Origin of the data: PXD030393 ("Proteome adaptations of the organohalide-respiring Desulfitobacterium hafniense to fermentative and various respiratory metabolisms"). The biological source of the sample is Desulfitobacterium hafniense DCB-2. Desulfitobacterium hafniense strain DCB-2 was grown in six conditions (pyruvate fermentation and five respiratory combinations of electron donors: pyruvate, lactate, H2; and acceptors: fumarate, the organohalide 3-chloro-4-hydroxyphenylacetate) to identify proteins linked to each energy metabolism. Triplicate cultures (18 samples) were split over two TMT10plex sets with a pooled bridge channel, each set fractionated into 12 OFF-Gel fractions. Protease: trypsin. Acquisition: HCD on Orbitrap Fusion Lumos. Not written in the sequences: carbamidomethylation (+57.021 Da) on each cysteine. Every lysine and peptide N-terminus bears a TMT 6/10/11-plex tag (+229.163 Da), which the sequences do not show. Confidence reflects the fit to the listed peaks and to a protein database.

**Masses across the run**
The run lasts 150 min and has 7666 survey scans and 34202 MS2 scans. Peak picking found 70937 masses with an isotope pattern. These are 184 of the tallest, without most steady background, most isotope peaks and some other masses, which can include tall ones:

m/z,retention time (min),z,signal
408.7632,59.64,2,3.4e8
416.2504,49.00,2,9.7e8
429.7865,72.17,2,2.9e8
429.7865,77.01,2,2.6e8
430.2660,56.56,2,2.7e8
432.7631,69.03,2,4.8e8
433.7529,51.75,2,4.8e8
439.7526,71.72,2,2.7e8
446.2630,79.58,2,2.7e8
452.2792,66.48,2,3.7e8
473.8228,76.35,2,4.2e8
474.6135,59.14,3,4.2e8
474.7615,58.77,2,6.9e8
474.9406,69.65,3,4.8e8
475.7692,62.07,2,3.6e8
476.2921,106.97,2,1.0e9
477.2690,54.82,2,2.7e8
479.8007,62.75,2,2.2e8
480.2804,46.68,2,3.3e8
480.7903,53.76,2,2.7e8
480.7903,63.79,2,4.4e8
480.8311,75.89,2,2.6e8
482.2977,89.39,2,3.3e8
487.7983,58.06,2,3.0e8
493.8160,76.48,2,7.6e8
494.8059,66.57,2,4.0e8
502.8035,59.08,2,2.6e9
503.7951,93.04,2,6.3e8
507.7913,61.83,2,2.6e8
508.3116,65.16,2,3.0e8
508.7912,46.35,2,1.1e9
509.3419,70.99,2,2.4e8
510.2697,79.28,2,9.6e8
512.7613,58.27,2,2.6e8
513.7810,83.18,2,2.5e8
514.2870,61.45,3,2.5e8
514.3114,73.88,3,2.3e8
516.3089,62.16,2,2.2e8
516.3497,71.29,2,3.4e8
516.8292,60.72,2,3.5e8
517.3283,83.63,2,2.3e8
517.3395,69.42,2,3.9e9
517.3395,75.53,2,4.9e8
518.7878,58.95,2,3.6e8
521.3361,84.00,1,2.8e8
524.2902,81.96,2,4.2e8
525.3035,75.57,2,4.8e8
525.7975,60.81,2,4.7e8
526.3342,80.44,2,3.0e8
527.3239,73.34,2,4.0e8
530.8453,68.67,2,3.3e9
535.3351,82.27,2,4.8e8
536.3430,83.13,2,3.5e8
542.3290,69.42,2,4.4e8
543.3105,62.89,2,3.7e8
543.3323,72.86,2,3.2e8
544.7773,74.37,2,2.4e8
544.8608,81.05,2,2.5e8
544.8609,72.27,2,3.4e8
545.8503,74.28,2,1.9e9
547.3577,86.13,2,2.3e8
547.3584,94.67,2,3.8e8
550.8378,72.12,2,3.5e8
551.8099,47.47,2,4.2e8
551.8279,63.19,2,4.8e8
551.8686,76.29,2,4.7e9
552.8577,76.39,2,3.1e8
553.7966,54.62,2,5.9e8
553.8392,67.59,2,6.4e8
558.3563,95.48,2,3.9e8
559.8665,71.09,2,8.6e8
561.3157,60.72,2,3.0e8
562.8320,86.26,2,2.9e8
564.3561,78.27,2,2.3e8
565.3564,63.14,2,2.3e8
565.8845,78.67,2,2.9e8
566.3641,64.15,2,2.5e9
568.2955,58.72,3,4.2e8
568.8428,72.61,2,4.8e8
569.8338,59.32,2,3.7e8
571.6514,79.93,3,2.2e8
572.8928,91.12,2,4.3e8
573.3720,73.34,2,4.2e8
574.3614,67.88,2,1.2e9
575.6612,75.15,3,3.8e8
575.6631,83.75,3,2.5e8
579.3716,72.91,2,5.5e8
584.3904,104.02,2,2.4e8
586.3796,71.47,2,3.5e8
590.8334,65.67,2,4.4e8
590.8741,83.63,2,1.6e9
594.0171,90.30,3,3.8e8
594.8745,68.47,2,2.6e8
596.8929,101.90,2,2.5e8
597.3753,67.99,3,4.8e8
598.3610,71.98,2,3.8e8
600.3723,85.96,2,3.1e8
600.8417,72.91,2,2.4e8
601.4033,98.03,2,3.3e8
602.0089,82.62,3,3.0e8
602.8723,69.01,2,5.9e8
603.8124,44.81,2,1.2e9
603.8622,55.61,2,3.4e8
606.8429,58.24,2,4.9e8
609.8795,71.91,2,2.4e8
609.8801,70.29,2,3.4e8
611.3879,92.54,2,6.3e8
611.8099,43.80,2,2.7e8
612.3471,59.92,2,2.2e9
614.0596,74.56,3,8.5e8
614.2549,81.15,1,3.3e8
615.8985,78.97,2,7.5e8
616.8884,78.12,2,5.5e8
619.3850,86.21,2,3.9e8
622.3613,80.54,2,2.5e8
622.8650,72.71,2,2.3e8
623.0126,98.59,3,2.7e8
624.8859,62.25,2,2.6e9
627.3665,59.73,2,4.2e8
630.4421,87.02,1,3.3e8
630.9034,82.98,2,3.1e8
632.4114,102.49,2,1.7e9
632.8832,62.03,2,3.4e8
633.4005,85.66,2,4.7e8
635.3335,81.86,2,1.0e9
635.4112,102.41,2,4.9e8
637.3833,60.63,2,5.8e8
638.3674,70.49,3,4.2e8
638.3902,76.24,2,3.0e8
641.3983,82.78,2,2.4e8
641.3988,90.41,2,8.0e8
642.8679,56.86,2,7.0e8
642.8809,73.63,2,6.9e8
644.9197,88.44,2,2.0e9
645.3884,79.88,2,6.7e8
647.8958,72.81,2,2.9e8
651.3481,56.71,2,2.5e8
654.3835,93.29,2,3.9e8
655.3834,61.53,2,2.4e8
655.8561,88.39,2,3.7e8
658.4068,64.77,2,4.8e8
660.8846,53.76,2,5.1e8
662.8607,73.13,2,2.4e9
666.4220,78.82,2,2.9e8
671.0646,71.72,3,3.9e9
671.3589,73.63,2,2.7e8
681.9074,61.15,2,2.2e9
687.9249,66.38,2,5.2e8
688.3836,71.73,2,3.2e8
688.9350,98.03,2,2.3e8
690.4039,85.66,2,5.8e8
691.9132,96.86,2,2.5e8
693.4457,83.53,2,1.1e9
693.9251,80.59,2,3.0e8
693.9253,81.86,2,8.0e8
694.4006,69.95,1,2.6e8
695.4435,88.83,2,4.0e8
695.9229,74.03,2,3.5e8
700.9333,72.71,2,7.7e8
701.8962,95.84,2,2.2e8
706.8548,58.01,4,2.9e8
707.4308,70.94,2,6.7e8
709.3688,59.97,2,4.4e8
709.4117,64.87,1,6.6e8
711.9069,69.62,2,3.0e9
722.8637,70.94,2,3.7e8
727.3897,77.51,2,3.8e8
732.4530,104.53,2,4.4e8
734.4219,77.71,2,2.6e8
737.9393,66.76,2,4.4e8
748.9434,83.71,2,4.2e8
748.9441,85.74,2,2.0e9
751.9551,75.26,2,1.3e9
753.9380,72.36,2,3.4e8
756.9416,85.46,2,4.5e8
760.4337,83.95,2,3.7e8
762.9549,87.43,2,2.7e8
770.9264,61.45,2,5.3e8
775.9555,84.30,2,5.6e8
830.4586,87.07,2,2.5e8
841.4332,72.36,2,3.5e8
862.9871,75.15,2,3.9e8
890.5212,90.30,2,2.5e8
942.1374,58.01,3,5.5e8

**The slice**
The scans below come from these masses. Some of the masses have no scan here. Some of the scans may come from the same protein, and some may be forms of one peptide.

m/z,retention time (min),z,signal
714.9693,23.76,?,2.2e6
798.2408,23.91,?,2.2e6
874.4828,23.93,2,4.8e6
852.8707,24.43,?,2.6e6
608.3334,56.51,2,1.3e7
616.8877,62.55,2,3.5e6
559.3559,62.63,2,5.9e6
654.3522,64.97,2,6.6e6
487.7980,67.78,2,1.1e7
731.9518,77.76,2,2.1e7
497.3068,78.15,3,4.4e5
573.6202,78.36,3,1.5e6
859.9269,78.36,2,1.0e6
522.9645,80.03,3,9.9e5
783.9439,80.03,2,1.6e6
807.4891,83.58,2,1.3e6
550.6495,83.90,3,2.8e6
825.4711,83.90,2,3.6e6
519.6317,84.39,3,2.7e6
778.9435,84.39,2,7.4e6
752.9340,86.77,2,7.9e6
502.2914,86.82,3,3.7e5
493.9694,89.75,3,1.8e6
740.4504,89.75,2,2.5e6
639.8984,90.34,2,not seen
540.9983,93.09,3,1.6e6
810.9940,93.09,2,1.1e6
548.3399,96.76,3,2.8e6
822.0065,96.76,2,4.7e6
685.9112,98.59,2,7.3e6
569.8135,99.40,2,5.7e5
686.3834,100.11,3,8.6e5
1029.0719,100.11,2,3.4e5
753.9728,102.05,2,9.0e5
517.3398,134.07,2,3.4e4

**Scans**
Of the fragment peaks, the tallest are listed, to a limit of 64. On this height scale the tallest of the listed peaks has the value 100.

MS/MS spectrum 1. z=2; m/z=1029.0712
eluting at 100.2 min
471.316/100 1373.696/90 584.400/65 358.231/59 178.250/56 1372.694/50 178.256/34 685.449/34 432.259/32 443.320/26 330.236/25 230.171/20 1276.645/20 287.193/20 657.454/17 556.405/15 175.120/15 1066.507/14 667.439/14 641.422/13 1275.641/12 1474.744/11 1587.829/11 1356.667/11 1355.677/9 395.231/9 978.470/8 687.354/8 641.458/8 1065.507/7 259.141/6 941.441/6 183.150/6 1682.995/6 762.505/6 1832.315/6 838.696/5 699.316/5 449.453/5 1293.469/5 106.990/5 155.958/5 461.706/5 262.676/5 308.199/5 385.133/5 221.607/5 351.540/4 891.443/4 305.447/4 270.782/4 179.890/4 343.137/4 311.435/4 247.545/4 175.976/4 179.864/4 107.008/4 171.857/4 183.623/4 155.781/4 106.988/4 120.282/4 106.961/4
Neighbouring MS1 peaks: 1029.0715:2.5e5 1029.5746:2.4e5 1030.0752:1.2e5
Best match: GALLTPPLSSGCLEGVTR
Conf.: 99%
Source protein: Branched-chain-amino-acid aminotransferase (ilvE, B8FU94)
Annotation:
- b3, 471.316
- b4, 584.400
- b2, 358.231
- y13, 1372.694
- b5, 685.449
- y4, 432.259
- a3, 443.320
- a2, 330.236
- intact tag, 230.171
- b1, 287.193
- a5, 657.454
- a4, 556.405
- y1, 175.120
- b5-H2O, 667.439
- y12, 1275.641
- y13-NH3, 1355.677
- int(PPLS), 395.231
- y9, 978.470
- y10, 1065.507
- y2-NH3, 259.141
- int(PPL), 308.199
- y8, 891.443

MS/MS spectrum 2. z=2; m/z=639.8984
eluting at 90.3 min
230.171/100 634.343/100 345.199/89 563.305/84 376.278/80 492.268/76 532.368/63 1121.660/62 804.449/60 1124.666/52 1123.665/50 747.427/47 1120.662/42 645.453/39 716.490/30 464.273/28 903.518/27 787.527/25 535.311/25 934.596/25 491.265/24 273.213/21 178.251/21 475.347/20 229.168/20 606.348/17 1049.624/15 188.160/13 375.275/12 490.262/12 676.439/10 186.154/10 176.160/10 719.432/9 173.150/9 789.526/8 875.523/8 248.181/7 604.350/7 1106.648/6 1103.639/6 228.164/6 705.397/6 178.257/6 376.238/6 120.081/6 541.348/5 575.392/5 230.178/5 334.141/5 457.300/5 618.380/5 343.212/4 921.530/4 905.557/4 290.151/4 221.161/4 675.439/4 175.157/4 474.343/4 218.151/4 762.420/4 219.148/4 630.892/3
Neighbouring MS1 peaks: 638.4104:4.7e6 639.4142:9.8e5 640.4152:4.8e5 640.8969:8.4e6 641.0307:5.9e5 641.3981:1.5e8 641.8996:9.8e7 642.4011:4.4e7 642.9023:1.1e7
Best match: DFAALGVK
Conf.: 99%
Source protein: Extracellular solute-binding protein family 3 (Dhaf_3796, B8FRQ2)
Annotation:
- intact tag, 230.171
- b4, 634.343
- b1, 345.199
- b3, 563.305
- y1, 376.278
- b2, 492.268
- y3, 532.368
- b6, 804.449
- b5, 747.427
- y4, 645.453
- y5, 716.490
- a2, 464.273
- b7, 903.518
- y6, 787.527
- a3, 535.311
- y7, 934.596
- y2, 475.347
- a4, 606.348
- a5, 719.432
- a7, 875.523
- Imm-F, 120.081
- int(FAA), 290.151
- p-H2O++, 630.892

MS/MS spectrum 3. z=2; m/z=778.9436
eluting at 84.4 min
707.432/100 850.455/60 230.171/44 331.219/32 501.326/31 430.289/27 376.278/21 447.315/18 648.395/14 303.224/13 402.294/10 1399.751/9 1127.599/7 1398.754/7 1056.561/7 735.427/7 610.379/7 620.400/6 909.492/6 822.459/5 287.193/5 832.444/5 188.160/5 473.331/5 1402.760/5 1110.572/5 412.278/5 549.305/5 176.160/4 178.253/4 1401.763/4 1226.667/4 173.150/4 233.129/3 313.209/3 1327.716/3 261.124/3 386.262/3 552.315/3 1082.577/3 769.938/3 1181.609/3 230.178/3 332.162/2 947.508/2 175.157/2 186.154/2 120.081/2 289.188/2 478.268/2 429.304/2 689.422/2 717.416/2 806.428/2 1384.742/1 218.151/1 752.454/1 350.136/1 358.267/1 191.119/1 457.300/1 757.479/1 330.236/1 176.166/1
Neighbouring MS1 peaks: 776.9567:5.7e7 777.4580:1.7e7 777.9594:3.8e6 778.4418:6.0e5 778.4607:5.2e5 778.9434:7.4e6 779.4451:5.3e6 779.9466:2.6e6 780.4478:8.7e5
Best match: TVAFSDPYAK
Conf.: 99%
Source protein: Extracellular solute-binding protein family 3 (Dhaf_3796, B8FRQ2)
Annotation:
- y4, 707.432
- b6, 850.455
- intact tag, 230.171
- b1, 331.219
- b3, 501.326
- b2, 430.289
- y1, 376.278
- y2, 447.315
- b4, 648.395
- a1, 303.224
- a2, 402.294
- y8, 1127.599
- y7, 1056.561
- b5, 735.427
- y3, 610.379
- a4, 620.400
- y6, 909.492
- y5, 822.459
- b6-H2O, 832.444
- a3, 473.331
- b8, 1110.572
- b2-H2O, 412.278
- y9, 1226.667
- int(PY-CO), 233.129
- int(PY), 261.124
- a8, 1082.577
- p-H2O++, 769.938
- b9, 1181.609
- int(PYA), 332.162
- b7, 947.508
- Imm-F, 120.081
- y2-H2O, 429.304
- y4-H2O, 689.422
- b5-H2O, 717.416
- int(FSD), 350.136
- y1-H2O, 358.267

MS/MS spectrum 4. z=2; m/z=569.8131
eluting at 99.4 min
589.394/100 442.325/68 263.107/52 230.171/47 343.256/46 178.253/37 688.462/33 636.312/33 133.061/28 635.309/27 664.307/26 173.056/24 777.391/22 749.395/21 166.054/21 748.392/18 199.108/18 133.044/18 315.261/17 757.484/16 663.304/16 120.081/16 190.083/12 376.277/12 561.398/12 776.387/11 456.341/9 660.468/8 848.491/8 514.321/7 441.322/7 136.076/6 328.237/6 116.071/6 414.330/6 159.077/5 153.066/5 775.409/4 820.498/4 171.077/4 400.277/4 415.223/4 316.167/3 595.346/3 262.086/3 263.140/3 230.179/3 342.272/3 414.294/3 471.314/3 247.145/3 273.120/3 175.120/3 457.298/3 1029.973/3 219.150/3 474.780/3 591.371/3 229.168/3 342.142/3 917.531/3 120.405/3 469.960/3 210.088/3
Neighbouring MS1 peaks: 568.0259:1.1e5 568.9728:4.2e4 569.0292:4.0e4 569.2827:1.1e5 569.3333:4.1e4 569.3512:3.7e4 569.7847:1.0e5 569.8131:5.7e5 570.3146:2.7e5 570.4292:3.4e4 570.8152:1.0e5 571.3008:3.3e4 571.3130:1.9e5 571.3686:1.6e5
Best match: IVFVCTGN
Conf.: 99%
Source protein: Protein tyrosine phosphatase (Dhaf_4829, B8FZ72)
Annotation:
- b3, 589.394
- b2, 442.325
- intact tag, 230.171
- b1, 343.256
- b4, 688.462
- y1, 133.061
- y2-NH3, 173.056
- Imm-C(cam), 133.044
- a1, 315.261
- Imm-F, 120.081
- y2, 190.083
- a3, 561.398
- a4, 660.468
- b5, 848.491
- a2, 414.330
- int(TG), 159.077
- a5, 820.498
- int(CT), 262.086
- int(VF), 247.145
- y3-H2O, 273.120
- int(VF-CO), 219.150

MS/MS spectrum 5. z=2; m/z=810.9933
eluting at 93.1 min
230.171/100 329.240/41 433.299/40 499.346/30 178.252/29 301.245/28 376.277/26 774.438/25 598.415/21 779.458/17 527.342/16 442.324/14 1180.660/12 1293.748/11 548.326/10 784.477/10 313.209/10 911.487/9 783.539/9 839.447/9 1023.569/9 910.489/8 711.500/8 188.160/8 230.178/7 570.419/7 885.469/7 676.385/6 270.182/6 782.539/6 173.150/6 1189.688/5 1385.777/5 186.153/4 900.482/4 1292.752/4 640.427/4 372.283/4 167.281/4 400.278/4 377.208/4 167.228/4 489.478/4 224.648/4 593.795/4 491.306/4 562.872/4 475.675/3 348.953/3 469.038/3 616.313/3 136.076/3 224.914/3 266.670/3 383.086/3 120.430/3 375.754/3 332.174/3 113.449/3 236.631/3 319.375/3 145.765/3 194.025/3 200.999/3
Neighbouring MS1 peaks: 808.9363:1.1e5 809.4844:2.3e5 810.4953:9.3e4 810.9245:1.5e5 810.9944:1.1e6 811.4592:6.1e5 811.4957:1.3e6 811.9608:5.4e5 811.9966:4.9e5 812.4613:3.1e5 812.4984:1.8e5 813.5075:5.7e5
Best match: VIGVIAYQDGK
Conf.: 99%
Source protein: Fumarate reductase/succinate dehydrogenase flavoprotein domain protein (Dhaf_0777, B8FWV5)
Annotation:
- intact tag, 230.171
- b1, 329.240
- y2, 433.299
- b3, 499.346
- a1, 301.245
- y1, 376.277
- b4, 598.415
- b2, 442.324
- y3, 548.326
- y6 13C, 911.487
- y5, 839.447
- y7, 1023.569
- y6, 910.489
- b5, 711.500
- a4, 570.419
- y4, 676.385
- int(IGV), 270.182
- b6, 782.539
- y10, 1292.752
- Imm-Y, 136.076

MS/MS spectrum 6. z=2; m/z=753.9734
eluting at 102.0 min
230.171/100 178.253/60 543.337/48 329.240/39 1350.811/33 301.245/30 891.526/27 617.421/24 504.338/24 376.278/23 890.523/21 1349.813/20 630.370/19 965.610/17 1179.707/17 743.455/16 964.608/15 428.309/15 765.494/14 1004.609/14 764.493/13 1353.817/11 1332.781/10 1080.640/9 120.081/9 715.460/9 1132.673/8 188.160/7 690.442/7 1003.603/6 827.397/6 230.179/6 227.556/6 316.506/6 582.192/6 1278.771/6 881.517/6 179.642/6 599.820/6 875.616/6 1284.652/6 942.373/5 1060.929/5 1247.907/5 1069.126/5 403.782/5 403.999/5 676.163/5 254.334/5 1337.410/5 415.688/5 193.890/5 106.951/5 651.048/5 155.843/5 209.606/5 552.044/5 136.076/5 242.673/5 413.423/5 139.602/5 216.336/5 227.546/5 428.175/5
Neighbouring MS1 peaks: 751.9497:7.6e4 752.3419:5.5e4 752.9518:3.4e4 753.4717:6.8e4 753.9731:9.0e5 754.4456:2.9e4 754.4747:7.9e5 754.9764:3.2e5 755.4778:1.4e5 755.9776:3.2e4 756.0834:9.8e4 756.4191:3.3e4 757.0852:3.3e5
Best match: VVDSLFIQK
Conf.: 99%
Source protein: ATPase (Dhaf_4768, B8FZ11)
Annotation:
- intact tag, 230.171
- b3, 543.337
- b1, 329.240
- a1, 301.245
- y3, 617.421
- y2, 504.338
- y1, 376.278
- b6, 890.523
- b4, 630.370
- y6 13C, 965.610
- b5, 743.455
- y6, 964.608
- b2, 428.309
- y4, 764.493
- Imm-F, 120.081
- a5, 715.460
- b7, 1003.603

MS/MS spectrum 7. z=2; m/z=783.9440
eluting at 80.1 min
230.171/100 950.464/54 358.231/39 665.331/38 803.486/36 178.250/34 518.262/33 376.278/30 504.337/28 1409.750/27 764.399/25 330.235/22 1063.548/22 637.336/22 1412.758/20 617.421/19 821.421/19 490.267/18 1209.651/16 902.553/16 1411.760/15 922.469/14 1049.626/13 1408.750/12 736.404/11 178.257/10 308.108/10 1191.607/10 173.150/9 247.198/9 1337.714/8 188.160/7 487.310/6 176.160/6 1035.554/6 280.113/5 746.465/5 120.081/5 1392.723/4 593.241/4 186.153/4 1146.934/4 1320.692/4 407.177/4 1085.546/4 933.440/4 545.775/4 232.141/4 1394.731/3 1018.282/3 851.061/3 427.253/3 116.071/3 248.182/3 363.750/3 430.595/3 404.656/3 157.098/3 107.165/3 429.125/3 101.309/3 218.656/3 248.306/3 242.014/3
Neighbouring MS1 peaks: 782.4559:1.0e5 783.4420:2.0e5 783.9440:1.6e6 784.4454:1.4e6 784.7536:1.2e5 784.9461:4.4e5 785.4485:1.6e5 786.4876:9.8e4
Best match: QCFVGEIQK
Conf.: 99%
Source protein: Large ribosomal subunit protein bL25 (rplY, B8FW28)
Annotation:
- intact tag, 230.171
- b6, 950.464
- b1, 358.231
- b3, 665.331
- y5, 803.486
- b2, 518.262
- y1, 376.278
- y2, 504.337
- b4, 764.399
- a1, 330.235
- b7, 1063.548
- a3, 637.336
- y3, 617.421
- b5, 821.421
- a2, 490.267
- y8, 1209.651
- y6, 902.553
- a6, 922.469
- y7, 1049.626
- a4, 736.404
- int(CF), 308.108
- b8, 1191.607
- y2-NH3, 487.310
- a7, 1035.554
- int(CF-CO), 280.113
- y4, 746.465
- Imm-F, 120.081
- int(CFV), 407.177
- b6-NH3, 933.440
- int(VG), 157.098

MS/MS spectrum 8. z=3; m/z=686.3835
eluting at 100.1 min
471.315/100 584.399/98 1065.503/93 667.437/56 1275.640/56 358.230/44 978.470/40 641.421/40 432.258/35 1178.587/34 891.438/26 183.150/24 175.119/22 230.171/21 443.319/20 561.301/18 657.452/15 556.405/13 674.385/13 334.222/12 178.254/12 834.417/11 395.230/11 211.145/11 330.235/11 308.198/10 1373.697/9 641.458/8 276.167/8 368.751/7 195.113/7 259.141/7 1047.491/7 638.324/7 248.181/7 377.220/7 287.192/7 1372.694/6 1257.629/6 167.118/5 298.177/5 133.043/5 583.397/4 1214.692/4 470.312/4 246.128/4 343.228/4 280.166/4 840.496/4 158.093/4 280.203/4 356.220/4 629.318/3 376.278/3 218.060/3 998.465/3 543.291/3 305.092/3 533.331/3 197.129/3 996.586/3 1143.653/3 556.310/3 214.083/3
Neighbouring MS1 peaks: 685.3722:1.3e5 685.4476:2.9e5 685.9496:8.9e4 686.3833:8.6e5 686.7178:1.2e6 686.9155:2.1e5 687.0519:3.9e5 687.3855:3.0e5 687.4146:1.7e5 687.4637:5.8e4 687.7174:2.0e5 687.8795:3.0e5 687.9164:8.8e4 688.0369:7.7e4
Same neutral mass as scan 1, at another charge and at about the same time. The peaks in common include that scan's b4, y1, y4, y8, y9, y10, y12 and y13.
Best match: GALLTPPLSSGCLEGVTR
Conf.: 99%
Source protein: Branched-chain-amino-acid aminotransferase (ilvE, B8FU94)
Annotation:
- b3, 471.315
- b4, 584.399
- y10, 1065.503
- b5-H2O, 667.437
- y12, 1275.640
- b2, 358.230
- y9, 978.470
- y4, 432.258
- y11, 1178.587
- y8, 891.438
- int(PL-CO), 183.150
- y1, 175.119
- intact tag, 230.171
- a3, 443.319
- y5, 561.301
- a4, 556.405
- y6, 674.385
- y7, 834.417
- int(PPLS), 395.230
- int(PL), 211.145
- a2, 330.235
- int(PPL), 308.198
- y13 13C, 1373.697
- y2, 276.167
- int(PP), 195.113
- y2-NH3, 259.141
- y10-H2O, 1047.491
- y12++, 638.324
- b1, 287.192
- y13, 1372.694
- y12-H2O, 1257.629
- int(PP-CO), 167.118
- int(PLS), 298.177
- Imm-C(cam), 133.043
- int(PLS-H2O), 280.166
- y1-NH3, 158.093
- y12-H2O++, 629.318
- int(GC), 218.060
- y5-H2O, 543.291
- int(SGC), 305.092

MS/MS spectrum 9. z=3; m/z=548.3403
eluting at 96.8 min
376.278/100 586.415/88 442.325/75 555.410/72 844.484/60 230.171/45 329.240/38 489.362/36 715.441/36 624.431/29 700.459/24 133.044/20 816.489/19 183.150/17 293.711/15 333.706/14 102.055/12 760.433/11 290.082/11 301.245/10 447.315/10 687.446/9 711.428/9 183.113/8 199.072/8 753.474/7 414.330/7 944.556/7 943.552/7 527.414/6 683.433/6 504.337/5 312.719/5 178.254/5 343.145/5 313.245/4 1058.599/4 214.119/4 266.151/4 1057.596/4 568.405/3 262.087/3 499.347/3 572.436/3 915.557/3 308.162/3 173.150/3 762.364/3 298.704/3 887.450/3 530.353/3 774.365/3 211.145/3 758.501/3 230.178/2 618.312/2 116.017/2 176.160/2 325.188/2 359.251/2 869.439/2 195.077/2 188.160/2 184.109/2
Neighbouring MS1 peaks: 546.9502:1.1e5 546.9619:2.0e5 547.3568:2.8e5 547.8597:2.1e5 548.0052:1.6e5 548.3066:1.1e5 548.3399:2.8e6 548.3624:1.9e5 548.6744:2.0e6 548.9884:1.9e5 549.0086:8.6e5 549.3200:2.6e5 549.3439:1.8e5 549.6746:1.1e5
Best match: VIICEVNPIK
Conf.: 99%
Source protein: Adenosylhomocysteinase (ahcY, B8G010)
Annotation:
- y1, 376.278
- y3, 586.415
- b2, 442.325
- b3, 555.410
- b5, 844.484
- intact tag, 230.171
- b1, 329.240
- y2, 489.362
- b4, 715.441
- y4, 700.459
- Imm-C(cam), 133.044
- a5, 816.489
- int(PI-CO), 183.150
- y3++, 293.711
- Imm-E, 102.055
- int(CE), 290.082
- a1, 301.245
- a4, 687.446
- a2, 414.330
- b6 13C, 944.556
- b6, 943.552
- a3, 527.414
- y4-NH3, 683.433
- b7 13C, 1058.599
- int(VN), 214.119
- b7, 1057.596
- y3-H2O, 568.405
- int(CE-CO), 262.087
- a6, 915.557
- int(PI), 211.145
- int(NPI), 325.188
- y1-NH3, 359.251

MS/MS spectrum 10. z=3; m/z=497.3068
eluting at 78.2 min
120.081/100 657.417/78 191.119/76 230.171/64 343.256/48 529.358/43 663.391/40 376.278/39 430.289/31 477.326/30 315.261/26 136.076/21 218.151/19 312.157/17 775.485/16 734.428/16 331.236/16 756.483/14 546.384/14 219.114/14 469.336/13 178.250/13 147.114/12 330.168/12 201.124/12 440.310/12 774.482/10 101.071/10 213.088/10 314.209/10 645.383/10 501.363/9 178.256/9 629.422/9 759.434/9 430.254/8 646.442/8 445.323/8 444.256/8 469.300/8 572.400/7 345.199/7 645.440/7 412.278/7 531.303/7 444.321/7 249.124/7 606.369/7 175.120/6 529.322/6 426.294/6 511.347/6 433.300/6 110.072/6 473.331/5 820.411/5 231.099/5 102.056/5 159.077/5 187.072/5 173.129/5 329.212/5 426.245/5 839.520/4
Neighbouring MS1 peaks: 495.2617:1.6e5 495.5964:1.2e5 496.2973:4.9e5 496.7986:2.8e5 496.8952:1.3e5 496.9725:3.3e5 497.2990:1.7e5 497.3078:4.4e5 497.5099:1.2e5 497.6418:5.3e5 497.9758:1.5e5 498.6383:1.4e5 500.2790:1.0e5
Best match: ISVQVAGETK
Conf.: 99%
Source protein: Large ribosomal subunit protein bL25 (rplY, B8FW28)
Annotation:
- b4, 657.417
- intact tag, 230.171
- b1, 343.256
- b3, 529.358
- y4, 663.391
- y1, 376.278
- b2, 430.289
- y2, 477.326
- a1, 315.261
- y5, 734.428
- b5, 756.483
- Imm-Q, 101.071
- y4-H2O, 645.383
- a3, 501.363
- a4, 629.422
- b2-H2O, 412.278
- y3, 606.369
- b3-H2O, 511.347
- Imm-E, 102.056

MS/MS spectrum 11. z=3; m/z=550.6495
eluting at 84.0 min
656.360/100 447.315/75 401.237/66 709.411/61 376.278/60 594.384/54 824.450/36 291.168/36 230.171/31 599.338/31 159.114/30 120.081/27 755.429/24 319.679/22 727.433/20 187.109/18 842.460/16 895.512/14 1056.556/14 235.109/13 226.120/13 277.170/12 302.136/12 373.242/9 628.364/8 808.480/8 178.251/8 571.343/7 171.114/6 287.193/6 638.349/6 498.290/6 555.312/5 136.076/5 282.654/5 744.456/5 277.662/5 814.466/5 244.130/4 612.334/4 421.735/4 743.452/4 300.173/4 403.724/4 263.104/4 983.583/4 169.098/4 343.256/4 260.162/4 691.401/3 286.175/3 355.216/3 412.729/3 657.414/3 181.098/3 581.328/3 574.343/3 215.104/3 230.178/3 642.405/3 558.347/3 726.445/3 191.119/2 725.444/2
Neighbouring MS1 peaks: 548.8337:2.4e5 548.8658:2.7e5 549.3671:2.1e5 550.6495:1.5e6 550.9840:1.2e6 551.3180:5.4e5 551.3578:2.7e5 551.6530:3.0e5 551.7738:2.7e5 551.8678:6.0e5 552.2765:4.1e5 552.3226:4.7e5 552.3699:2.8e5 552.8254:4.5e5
Best match: GNPTGVSVDFAK
Conf.: 99%
Source protein: Extracellular solute-binding protein family 3 (Dhaf_3796, B8FRQ2)
Annotation:
- b5, 656.360
- y2, 447.315
- b2, 401.237
- y4, 709.411
- y1, 376.278
- y3, 594.384
- b7-H2O, 824.450
- intact tag, 230.171
- b4, 599.338
- int(VS-CO), 159.114
- Imm-F, 120.081
- b6, 755.429
- a6, 727.433
- int(VS), 187.109
- b7, 842.460
- y6, 895.512
- b9, 1056.556
- int(DF-CO), 235.109
- int(GVS-H2O), 226.120
- int(SVD), 302.136
- a2, 373.242
- a5, 628.364
- y5, 808.480
- a4, 571.343
- b1, 287.193
- b5-H2O, 638.349
- b3, 498.290
- a7, 814.466
- int(GVS), 244.130
- int(DF), 263.104
- int(VS-H2O), 169.098
- y4-H2O, 691.401
- int(VSV), 286.175
- b4-H2O, 581.328
- int(VD), 215.104

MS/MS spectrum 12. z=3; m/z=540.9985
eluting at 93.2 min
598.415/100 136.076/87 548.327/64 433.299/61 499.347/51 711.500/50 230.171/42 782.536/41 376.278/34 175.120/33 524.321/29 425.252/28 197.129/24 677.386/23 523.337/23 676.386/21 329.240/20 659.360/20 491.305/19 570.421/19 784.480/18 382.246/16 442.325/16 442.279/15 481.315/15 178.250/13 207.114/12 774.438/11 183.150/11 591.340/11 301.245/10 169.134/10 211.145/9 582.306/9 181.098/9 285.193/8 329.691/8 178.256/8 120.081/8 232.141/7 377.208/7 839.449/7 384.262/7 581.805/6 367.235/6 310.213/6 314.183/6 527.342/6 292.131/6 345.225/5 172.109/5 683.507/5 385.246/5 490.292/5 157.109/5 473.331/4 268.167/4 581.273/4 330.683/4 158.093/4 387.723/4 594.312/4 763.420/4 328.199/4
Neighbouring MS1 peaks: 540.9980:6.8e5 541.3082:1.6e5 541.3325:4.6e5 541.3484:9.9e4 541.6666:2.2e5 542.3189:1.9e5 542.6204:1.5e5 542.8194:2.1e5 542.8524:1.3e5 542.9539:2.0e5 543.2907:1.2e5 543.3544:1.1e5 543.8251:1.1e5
The same neutral mass as scan 5, in a different charge state and at about the same time. The peaks in common include that scan's b4, b5, b6, y1, y2, y3, y4 and y5.
Best match: VIGVIAYQDGK
Conf.: 99%
Source protein: Fumarate reductase/succinate dehydrogenase flavoprotein domain protein (Dhaf_0777, B8FWV5)
Annotation:
- b4, 598.415
- Imm-Y, 136.076
- y3, 548.327
- y2, 433.299
- b3, 499.347
- b5, 711.500
- intact tag, 230.171
- b6, 782.536
- y1, 376.278
- y4, 676.386
- b1, 329.240
- y4-NH3, 659.360
- a4, 570.421
- b2, 442.325
- a1, 301.245
- y4-H2O++, 329.691
- y5, 839.449
- int(YQ), 292.131
- a5, 683.507

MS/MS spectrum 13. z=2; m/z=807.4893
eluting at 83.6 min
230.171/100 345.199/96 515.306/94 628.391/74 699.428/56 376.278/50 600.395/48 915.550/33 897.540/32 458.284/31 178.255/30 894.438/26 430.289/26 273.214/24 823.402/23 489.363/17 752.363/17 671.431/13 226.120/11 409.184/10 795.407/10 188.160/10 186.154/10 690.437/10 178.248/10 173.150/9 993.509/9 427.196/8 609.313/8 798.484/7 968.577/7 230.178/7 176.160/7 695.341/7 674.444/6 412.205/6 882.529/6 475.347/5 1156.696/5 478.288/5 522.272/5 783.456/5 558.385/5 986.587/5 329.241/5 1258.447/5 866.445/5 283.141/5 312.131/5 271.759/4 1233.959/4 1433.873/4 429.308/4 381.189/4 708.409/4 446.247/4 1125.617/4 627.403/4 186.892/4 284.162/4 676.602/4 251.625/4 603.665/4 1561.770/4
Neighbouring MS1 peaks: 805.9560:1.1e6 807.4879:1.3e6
Best match: DIGLAP[Oxidation]QGQLK
Conf.: 70%
Source protein: Adenosylhomocysteinase (ahcY, B8G010), if the peptide is right
Annotation:
- intact tag, 230.171
- b1, 345.199
- b3, 515.306
- b4, 628.391
- b5, 699.428
- y1, 376.278
- y3-NH3, 600.395
- y6, 915.550
- b2, 458.284
- a2, 430.289
- y2, 489.363
- a5, 671.431
- int(P[Oxidation]QGQ), 427.196
- p-H2O++, 798.484
- y4, 674.444
- y9, 1156.696
- y7, 986.587
- b9, 1125.617

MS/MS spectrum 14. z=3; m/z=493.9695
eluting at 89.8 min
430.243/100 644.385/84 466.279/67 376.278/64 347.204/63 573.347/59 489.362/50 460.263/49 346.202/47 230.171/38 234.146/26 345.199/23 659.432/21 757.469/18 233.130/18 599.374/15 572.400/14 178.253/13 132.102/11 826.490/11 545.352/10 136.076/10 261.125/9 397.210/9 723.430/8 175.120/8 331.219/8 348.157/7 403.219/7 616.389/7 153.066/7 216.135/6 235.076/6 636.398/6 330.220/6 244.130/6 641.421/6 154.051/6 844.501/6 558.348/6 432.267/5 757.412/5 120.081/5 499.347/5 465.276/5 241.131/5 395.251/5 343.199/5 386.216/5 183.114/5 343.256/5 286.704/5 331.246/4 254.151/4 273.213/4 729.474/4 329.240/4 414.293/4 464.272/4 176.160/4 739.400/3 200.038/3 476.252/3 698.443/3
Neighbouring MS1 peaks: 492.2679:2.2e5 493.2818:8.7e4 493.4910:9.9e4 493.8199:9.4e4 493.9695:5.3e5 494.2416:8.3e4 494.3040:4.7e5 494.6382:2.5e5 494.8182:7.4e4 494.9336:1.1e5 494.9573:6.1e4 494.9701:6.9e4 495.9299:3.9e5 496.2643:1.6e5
Best match: TEIALSM[Oxidation]LK
Conf.: 99%
Source protein: Transposase (Dhaf_4711, B8FXV5)
Annotation:
- b4, 644.385
- y1, 376.278
- b3, 573.347
- y2, 489.362
- b2, 460.263
- intact tag, 230.171
- y4-CH4SO, 659.432
- b5, 757.469
- y3-CH4SO, 572.400
- b6-H2O, 826.490
- a3, 545.352
- y4, 723.430
- b1, 331.219
- a4, 616.389
- y3, 636.398
- b6, 844.501
- a2, 432.267
- a5, 729.474

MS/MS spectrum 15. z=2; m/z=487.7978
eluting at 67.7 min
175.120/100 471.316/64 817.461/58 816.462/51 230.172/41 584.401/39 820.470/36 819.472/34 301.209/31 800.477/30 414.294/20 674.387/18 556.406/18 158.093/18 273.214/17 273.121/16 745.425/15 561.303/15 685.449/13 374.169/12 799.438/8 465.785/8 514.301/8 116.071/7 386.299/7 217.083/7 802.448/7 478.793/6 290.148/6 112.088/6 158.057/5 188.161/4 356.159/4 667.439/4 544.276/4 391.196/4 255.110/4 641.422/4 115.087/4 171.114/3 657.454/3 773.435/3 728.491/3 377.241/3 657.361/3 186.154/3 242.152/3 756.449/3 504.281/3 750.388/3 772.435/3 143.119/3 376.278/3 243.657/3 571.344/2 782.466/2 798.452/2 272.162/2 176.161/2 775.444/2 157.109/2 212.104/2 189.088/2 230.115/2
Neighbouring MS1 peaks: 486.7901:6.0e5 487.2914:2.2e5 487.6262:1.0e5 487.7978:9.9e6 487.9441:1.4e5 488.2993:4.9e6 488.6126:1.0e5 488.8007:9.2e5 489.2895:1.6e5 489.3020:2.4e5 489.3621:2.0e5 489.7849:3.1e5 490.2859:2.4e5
Best match: ALGLTDR
Conf.: 99%
Source protein: Dihydroxy-acid dehydratase (ilvD, B8FU95)
Annotation:
- y1, 175.120
- b3, 471.316
- intact tag, 230.172
- b4, 584.401
- b1, 301.209
- b6, 800.477
- b2, 414.294
- y6, 674.387
- a4, 556.406
- y1-NH3, 158.093
- a1, 273.214
- y2-NH3, 273.121
- y5, 561.303
- b5, 685.449
- y3-NH3, 374.169
- a2, 386.299
- int(TD), 217.083
- p-H2O++, 478.793
- y2, 290.148
- Imm-R-NH3, 112.088
- b5-H2O, 667.439
- y5-NH3, 544.276
- y3, 391.196
- int(LG), 171.114
- a5, 657.454
- y6-NH3, 657.361
- y4, 504.281
- int(LG-CO), 143.119
- b6-H2O, 782.466
- int(GLT), 272.162
- y1-H2O, 157.109
- int(TD-CO), 189.088

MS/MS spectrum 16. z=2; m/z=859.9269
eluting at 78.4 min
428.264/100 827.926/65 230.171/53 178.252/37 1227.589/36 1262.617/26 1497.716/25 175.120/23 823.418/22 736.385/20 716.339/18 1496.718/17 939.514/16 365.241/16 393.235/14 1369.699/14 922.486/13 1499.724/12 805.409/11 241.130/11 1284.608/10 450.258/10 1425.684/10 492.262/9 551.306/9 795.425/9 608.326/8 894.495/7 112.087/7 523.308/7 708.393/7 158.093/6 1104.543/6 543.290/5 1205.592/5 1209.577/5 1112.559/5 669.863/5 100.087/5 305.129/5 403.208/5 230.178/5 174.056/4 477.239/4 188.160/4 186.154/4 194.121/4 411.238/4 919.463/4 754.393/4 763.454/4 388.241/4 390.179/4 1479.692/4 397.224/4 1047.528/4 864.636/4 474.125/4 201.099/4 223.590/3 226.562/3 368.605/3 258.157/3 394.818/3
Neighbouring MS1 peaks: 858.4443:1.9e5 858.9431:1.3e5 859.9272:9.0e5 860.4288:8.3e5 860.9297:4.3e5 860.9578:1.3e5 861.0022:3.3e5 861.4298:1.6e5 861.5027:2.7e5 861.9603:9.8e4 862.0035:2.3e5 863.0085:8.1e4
Best match: YGTGQSVW[Trp->Kynurenin]DGIM[Oxidation]R
Conf.: 90%
Source protein: Adenosylhomocysteinase (ahcY, B8G010)
Annotation:
- y4-CH4SO, 428.264
- p-CH4SO++, 827.926
- intact tag, 230.171
- b9, 1227.589
- y12-CH4SO, 1262.617
- y1, 175.120
- b6, 823.418
- b5, 736.385
- a1, 365.241
- b1, 393.235
- b7, 922.486
- b6-H2O, 805.409
- b10, 1284.608
- b2, 450.258
- y4, 492.262
- b3, 551.306
- a6, 795.425
- b4, 608.326
- a7, 894.495
- Imm-R-NH3, 112.087
- a3, 523.308
- a5, 708.393
- y1-NH3, 158.093
- y10-CH4SO, 1104.543
- y5-CH4SO, 543.290
- y11-CH4SO, 1205.592
- b9-H2O, 1209.577
- b8, 1112.559
- y2-NH3, 305.129
- y8-CH4SO, 919.463
- y6-H2O++, 390.179
- y9-CH4SO, 1047.528
- y2-CH4SO, 258.157

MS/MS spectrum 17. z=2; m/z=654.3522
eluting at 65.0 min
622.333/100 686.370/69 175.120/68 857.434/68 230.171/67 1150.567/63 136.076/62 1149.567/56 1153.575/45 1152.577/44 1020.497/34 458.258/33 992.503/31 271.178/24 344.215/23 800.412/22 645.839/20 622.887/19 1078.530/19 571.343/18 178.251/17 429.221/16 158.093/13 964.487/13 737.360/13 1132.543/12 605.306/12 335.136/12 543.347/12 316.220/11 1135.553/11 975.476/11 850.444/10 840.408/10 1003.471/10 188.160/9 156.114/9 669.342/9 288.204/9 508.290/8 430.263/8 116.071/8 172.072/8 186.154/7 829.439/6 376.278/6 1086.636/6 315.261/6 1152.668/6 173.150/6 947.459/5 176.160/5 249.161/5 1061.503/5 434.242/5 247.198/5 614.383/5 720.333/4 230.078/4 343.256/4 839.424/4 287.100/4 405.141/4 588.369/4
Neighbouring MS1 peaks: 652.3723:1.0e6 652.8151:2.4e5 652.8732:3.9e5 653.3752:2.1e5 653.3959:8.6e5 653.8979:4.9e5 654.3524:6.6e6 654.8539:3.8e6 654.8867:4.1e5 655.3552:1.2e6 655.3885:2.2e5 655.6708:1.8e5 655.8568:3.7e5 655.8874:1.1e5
Best match: NNLDNGYIR
Conf.: 99%
Source protein: Branched-chain-amino-acid aminotransferase (ilvE, B8FU94)
Annotation:
- y5, 622.333
- b4, 686.370
- y1, 175.120
- b6, 857.434
- intact tag, 230.171
- Imm-Y, 136.076
- b7, 1020.497
- b2, 458.258
- a7, 992.503
- y2-NH3, 271.178
- b1, 344.215
- b5, 800.412
- p-NH3++, 645.839
- b3, 571.343
- y1-NH3, 158.093
- y8, 964.487
- y6, 737.360
- y5-NH3, 605.306
- int(NGY), 335.136
- a3, 543.347
- a1, 316.220
- y7, 850.444
- b6-NH3, 840.408
- b7-NH3, 1003.471
- b4-NH3, 669.342
- y2, 288.204
- y4, 508.290
- a2, 430.263
- int(NG), 172.072
- a6, 829.439
- y8-NH3, 947.459
- y3-NH3, 434.242
- y6-NH3, 720.333
- int(DN), 230.078
- b6-H2O, 839.424
- int(DNG), 287.100

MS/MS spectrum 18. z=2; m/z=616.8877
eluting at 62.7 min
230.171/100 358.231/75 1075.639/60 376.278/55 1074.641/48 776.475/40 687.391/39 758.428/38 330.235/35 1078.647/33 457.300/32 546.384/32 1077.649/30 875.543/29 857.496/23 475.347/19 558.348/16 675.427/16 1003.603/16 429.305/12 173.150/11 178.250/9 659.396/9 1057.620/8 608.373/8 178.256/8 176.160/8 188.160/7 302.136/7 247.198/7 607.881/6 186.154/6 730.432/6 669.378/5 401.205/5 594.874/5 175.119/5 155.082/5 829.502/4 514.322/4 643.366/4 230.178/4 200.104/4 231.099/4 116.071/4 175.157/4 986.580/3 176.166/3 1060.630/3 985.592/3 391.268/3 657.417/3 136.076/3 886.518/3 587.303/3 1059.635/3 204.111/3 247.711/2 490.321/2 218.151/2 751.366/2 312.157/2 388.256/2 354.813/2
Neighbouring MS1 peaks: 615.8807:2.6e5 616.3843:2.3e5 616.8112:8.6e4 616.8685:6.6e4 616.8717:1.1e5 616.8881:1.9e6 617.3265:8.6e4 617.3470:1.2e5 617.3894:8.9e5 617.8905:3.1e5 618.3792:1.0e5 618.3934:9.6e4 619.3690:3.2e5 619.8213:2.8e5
Best match: QVTEAVK
Conf.: 99%
Source protein: Dihydroxy-acid dehydratase (ilvD, B8FU95)
Annotation:
- intact tag, 230.171
- b1, 358.231
- y1, 376.278
- y5, 776.475
- b4, 687.391
- b5, 758.428
- a1, 330.235
- b2, 457.300
- y3, 546.384
- y6, 875.543
- b6, 857.496
- y2, 475.347
- b3, 558.348
- y4, 675.427
- a2, 429.305
- a4, 659.396
- p-NH3++, 608.373
- int(TEA), 302.136
- p-H2O++, 607.881
- a5, 730.432
- b4-H2O, 669.378
- int(VTEA), 401.205
- a6, 829.502
- int(TE), 231.099
- y4-H2O, 657.417

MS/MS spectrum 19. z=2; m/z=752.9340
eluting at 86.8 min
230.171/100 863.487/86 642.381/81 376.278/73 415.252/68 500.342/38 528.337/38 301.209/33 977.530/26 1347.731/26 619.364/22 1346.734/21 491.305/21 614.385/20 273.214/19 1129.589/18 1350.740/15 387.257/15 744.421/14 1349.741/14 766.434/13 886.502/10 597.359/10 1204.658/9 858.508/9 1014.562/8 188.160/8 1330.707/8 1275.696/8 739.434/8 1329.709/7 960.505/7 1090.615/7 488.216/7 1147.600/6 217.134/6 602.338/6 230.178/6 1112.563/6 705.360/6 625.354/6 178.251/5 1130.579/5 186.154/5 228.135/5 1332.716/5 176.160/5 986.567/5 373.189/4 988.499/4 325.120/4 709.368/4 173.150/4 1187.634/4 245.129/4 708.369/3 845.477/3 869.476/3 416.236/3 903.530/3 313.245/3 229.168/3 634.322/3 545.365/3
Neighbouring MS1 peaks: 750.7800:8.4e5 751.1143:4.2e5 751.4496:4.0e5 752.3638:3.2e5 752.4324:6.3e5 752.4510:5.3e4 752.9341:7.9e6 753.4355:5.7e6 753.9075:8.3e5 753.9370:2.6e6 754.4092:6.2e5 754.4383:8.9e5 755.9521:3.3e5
Best match: ANLNPFQDK
Conf.: 99%
Source protein: Extracellular solute-binding protein family 3 (Dhaf_3796, B8FRQ2)
Annotation:
- intact tag, 230.171
- y5, 863.487
- b4, 642.381
- y1, 376.278
- b2, 415.252
- a3, 500.342
- b3, 528.337
- b1, 301.209
- y6, 977.530
- y3, 619.364
- y2, 491.305
- a4, 614.385
- a1, 273.214
- b8, 1129.589
- a2, 387.257
- p-NH3++, 744.421
- y4, 766.434
- b6, 886.502
- y8, 1204.658
- a6, 858.508
- b7, 1014.562
- b5, 739.434
- y6-NH3, 960.505
- y7, 1090.615
- int(PFQD), 488.216
- int(PF-CO), 217.134
- y3-NH3, 602.338
- b8-NH3, 1112.563
- b4-NH3, 625.354
- int(NL), 228.135
- a7, 986.567
- int(PFQ), 373.189
- y8-NH3, 1187.634
- int(PF), 245.129
- y5-H2O, 845.477
- b6-NH3, 869.476

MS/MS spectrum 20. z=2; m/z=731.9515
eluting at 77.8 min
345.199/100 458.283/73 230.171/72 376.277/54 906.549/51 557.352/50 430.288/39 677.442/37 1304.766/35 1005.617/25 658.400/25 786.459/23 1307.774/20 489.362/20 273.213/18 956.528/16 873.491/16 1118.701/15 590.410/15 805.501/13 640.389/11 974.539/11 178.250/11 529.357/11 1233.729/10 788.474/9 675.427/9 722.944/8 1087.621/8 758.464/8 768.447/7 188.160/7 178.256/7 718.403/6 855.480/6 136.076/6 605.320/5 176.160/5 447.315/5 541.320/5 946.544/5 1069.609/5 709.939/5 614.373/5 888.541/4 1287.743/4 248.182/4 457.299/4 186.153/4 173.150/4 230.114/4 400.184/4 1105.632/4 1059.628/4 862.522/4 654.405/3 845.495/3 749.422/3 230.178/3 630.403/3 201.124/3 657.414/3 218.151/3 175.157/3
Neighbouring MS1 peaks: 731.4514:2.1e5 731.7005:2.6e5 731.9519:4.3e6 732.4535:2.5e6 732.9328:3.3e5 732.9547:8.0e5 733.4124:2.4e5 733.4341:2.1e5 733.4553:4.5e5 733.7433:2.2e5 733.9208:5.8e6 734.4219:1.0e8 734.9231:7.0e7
Best match: DIVTQSTLK
Conf.: 99%
Source protein: Dihydroxy-acid dehydratase (ilvD, B8FU95)
Annotation:
- b1, 345.199
- b2, 458.283
- intact tag, 230.171
- y1, 376.277
- y6, 906.549
- b3, 557.352
- a2, 430.288
- y4, 677.442
- y7, 1005.617
- b4, 658.400
- b5, 786.459
- y2, 489.362
- b7-H2O, 956.528
- b6, 873.491
- y8, 1118.701
- y3, 590.410
- y5, 805.501
- b4-H2O, 640.389
- b7, 974.539
- a3, 529.357
- y5-NH3, 788.474
- p-H2O++, 722.944
- b8, 1087.621
- a5, 758.464
- b5-H2O, 768.447
- b6-H2O, 855.480
- a7, 946.544
- b8-H2O, 1069.609
- y6-H2O, 888.541
- int(TQ), 230.114
- a8, 1059.628
- a6, 845.495
- a4, 630.403
- int(VT), 201.124

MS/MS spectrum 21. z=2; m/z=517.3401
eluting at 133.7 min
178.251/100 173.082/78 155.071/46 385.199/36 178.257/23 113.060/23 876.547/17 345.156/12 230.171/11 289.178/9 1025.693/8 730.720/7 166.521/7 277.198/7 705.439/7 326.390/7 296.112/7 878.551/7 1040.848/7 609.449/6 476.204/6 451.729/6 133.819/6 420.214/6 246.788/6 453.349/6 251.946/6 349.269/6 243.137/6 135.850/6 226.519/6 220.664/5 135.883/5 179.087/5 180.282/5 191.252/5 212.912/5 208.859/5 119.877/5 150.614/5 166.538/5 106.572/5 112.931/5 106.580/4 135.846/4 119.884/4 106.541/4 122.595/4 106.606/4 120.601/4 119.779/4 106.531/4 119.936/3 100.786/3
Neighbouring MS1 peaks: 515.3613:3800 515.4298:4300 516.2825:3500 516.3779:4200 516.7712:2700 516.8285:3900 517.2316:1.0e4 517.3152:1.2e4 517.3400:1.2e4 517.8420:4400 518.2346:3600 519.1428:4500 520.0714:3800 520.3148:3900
Best match: no reliable match

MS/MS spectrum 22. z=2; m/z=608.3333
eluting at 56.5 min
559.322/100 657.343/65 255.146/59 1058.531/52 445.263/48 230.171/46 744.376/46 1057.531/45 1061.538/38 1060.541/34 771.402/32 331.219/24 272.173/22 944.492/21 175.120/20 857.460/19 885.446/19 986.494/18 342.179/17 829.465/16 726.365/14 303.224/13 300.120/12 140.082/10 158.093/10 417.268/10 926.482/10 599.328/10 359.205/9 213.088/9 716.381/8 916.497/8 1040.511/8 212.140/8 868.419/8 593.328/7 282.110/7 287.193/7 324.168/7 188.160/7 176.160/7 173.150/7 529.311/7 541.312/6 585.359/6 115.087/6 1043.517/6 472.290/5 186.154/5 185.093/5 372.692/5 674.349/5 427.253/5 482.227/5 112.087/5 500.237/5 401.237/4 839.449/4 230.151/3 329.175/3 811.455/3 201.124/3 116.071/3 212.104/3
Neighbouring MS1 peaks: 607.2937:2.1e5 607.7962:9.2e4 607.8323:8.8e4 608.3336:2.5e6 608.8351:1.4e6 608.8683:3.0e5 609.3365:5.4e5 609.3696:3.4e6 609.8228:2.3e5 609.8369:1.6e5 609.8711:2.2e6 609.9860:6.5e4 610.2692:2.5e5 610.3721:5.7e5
Best match: TNPDSLSPR
Conf.: 99%
Source protein: Branched-chain-amino-acid aminotransferase (ilvE, B8FU94)
Annotation:
- y5, 559.322
- b4, 657.343
- y2-NH3, 255.146
- b2, 445.263
- intact tag, 230.171
- b5, 744.376
- y7, 771.402
- b1, 331.219
- y2, 272.173
- b7, 944.492
- y1, 175.120
- b6, 857.460
- y8, 885.446
- y3-NH3, 342.179
- a6, 829.465
- b5-H2O, 726.365
- a1, 303.224
- int(PDS), 300.120
- y1-NH3, 158.093
- a2, 417.268
- b7-H2O, 926.482
- p-H2O++, 599.328
- y3, 359.205
- int(PD), 213.088
- a5, 716.381
- a7, 916.497
- y8-NH3, 868.419
- int(PDS-H2O), 282.110
- y5-H2O, 541.312
- y4, 472.290
- int(SP), 185.093
- y6, 674.349
- b2-H2O, 427.253
- Imm-R-NH3, 112.087
- int(PDSLS), 500.237
- b6-H2O, 839.449
- int(SL), 201.124
- int(NP), 212.104

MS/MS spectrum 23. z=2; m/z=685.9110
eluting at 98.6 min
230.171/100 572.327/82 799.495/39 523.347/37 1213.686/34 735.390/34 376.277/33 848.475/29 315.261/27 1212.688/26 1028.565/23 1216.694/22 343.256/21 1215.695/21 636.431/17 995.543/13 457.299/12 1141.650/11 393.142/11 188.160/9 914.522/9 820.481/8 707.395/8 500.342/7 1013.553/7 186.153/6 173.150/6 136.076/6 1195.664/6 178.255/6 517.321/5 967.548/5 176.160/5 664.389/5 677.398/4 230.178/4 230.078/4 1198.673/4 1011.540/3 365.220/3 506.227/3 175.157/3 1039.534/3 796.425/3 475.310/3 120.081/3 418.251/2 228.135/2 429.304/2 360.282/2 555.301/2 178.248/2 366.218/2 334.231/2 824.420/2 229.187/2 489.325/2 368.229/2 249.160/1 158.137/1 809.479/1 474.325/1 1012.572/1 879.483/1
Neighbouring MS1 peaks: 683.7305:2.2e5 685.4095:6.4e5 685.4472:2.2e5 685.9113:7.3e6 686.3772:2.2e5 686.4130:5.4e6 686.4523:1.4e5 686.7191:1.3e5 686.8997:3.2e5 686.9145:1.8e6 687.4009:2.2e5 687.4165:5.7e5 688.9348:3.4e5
Best match: INDYLFK
Conf.: 99%
Source protein: Transposase (Dhaf_4711, B8FXV5)
Annotation:
- intact tag, 230.171
- b3, 572.327
- y4, 799.495
- y2, 523.347
- b4, 735.390
- y1, 376.277
- b5, 848.475
- a1, 315.261
- y6, 1028.565
- b1, 343.256
- y3, 636.431
- b6, 995.543
- b2, 457.299
- int(NDY), 393.142
- y5, 914.522
- a5, 820.481
- a4, 707.395
- Imm-Y, 136.076
- a6, 967.548
- p-NH3++, 677.398
- int(ND), 230.078
- y6-NH3, 1011.540
- int(NDYL), 506.227
- Imm-F, 120.081
- a2, 429.304
- b3-NH3, 555.301

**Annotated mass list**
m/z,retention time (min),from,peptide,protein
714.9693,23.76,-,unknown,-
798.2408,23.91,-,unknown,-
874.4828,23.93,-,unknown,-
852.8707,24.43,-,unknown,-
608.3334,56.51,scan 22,TNPDSLSPR,ilvE
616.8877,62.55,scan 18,QVTEAVK,ilvD
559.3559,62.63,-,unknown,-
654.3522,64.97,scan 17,NNLDNGYIR,ilvE
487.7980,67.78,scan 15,ALGLTDR,ilvD
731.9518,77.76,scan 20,DIVTQSTLK,ilvD
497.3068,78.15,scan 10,ISVQVAGETK,rplY
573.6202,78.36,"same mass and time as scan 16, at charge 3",YGTGQSVW[Trp->Kynurenin]DGIM[Oxidation]R,ahcY
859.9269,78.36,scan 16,YGTGQSVW[Trp->Kynurenin]DGIM[Oxidation]R,ahcY
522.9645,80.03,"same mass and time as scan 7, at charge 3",QCFVGEIQK,rplY
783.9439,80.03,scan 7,QCFVGEIQK,rplY
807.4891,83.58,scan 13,DIGLAP[Oxidation]QGQLK (uncertain),"ahcY, if the peptide is right"
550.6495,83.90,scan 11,GNPTGVSVDFAK,Extracellular solute-binding protein family 3 (B8FRQ2)
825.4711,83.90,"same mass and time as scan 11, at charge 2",GNPTGVSVDFAK,Extracellular solute-binding protein family 3 (B8FRQ2)
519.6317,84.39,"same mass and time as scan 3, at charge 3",TVAFSDPYAK,Extracellular solute-binding protein family 3 (B8FRQ2)
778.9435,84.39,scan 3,TVAFSDPYAK,Extracellular solute-binding protein family 3 (B8FRQ2)
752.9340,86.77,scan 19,ANLNPFQDK,Extracellular solute-binding protein family 3 (B8FRQ2)
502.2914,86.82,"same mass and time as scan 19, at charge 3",ANLNPFQDK,Extracellular solute-binding protein family 3 (B8FRQ2)
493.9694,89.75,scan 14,TEIALSM[Oxidation]LK,Transposase (B8FXV5)
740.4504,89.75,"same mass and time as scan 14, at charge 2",TEIALSM[Oxidation]LK,Transposase (B8FXV5)
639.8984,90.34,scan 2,DFAALGVK,Extracellular solute-binding protein family 3 (B8FRQ2)
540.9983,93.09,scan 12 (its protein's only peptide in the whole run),VIGVIAYQDGK,Fumarate reductase/succinate dehydrogenase flavoprotein domain protein (B8FWV5) (rests on one peptide)
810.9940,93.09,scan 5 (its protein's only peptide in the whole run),VIGVIAYQDGK,Fumarate reductase/succinate dehydrogenase flavoprotein domain protein (B8FWV5) (rests on one peptide)
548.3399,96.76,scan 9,VIICEVNPIK,ahcY
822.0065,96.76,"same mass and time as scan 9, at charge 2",VIICEVNPIK,ahcY
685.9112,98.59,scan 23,INDYLFK,Transposase (B8FXV5)
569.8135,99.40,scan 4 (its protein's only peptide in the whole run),IVFVCTGN,Protein tyrosine phosphatase (B8FZ72) (rests on one peptide)
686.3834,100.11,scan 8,GALLTPPLSSGCLEGVTR,ilvE
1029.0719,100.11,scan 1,GALLTPPLSSGCLEGVTR,ilvE
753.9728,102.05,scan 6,VVDSLFIQK,ATPase (B8FZ11)
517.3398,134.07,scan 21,unknown,-

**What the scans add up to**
- Scans 1, 8, 17 and 22: 3 peptides of Branched-chain-amino-acid aminotransferase (ilvE, B8FU94). These scans cover residues 82-90, 141-149 and 196-213 of its 293 residues.
- Scans 2, 3, 11 and 19: 4 peptides of Extracellular solute-binding protein family 3 (Dhaf_3796, B8FRQ2). These scans cover residues 63-74, 119-128, 216-224 and 270-277 of its 281 residues.
- Scans 7 and 10: 2 peptides of Large ribosomal subunit protein bL25 (rplY, B8FW28). These scans cover residues 58-76 of its 179 residues.
- Scans 9 and 16: 2 peptides of Adenosylhomocysteinase (ahcY, B8G010). These scans cover residues 198-210 and 244-253 of its 428 residues. Scan 13 may belong here too.
- Scans 14 and 23: 2 peptides of Transposase (Dhaf_4711, B8FXV5). These scans cover residues 8-14 and 257-265 of its 293 residues.
- Scans 15, 18 and 20: 3 peptides of Dihydroxy-acid dehydratase (ilvD, B8FU95). These scans cover residues 21-27, 52-58 and 247-255 of its 563 residues.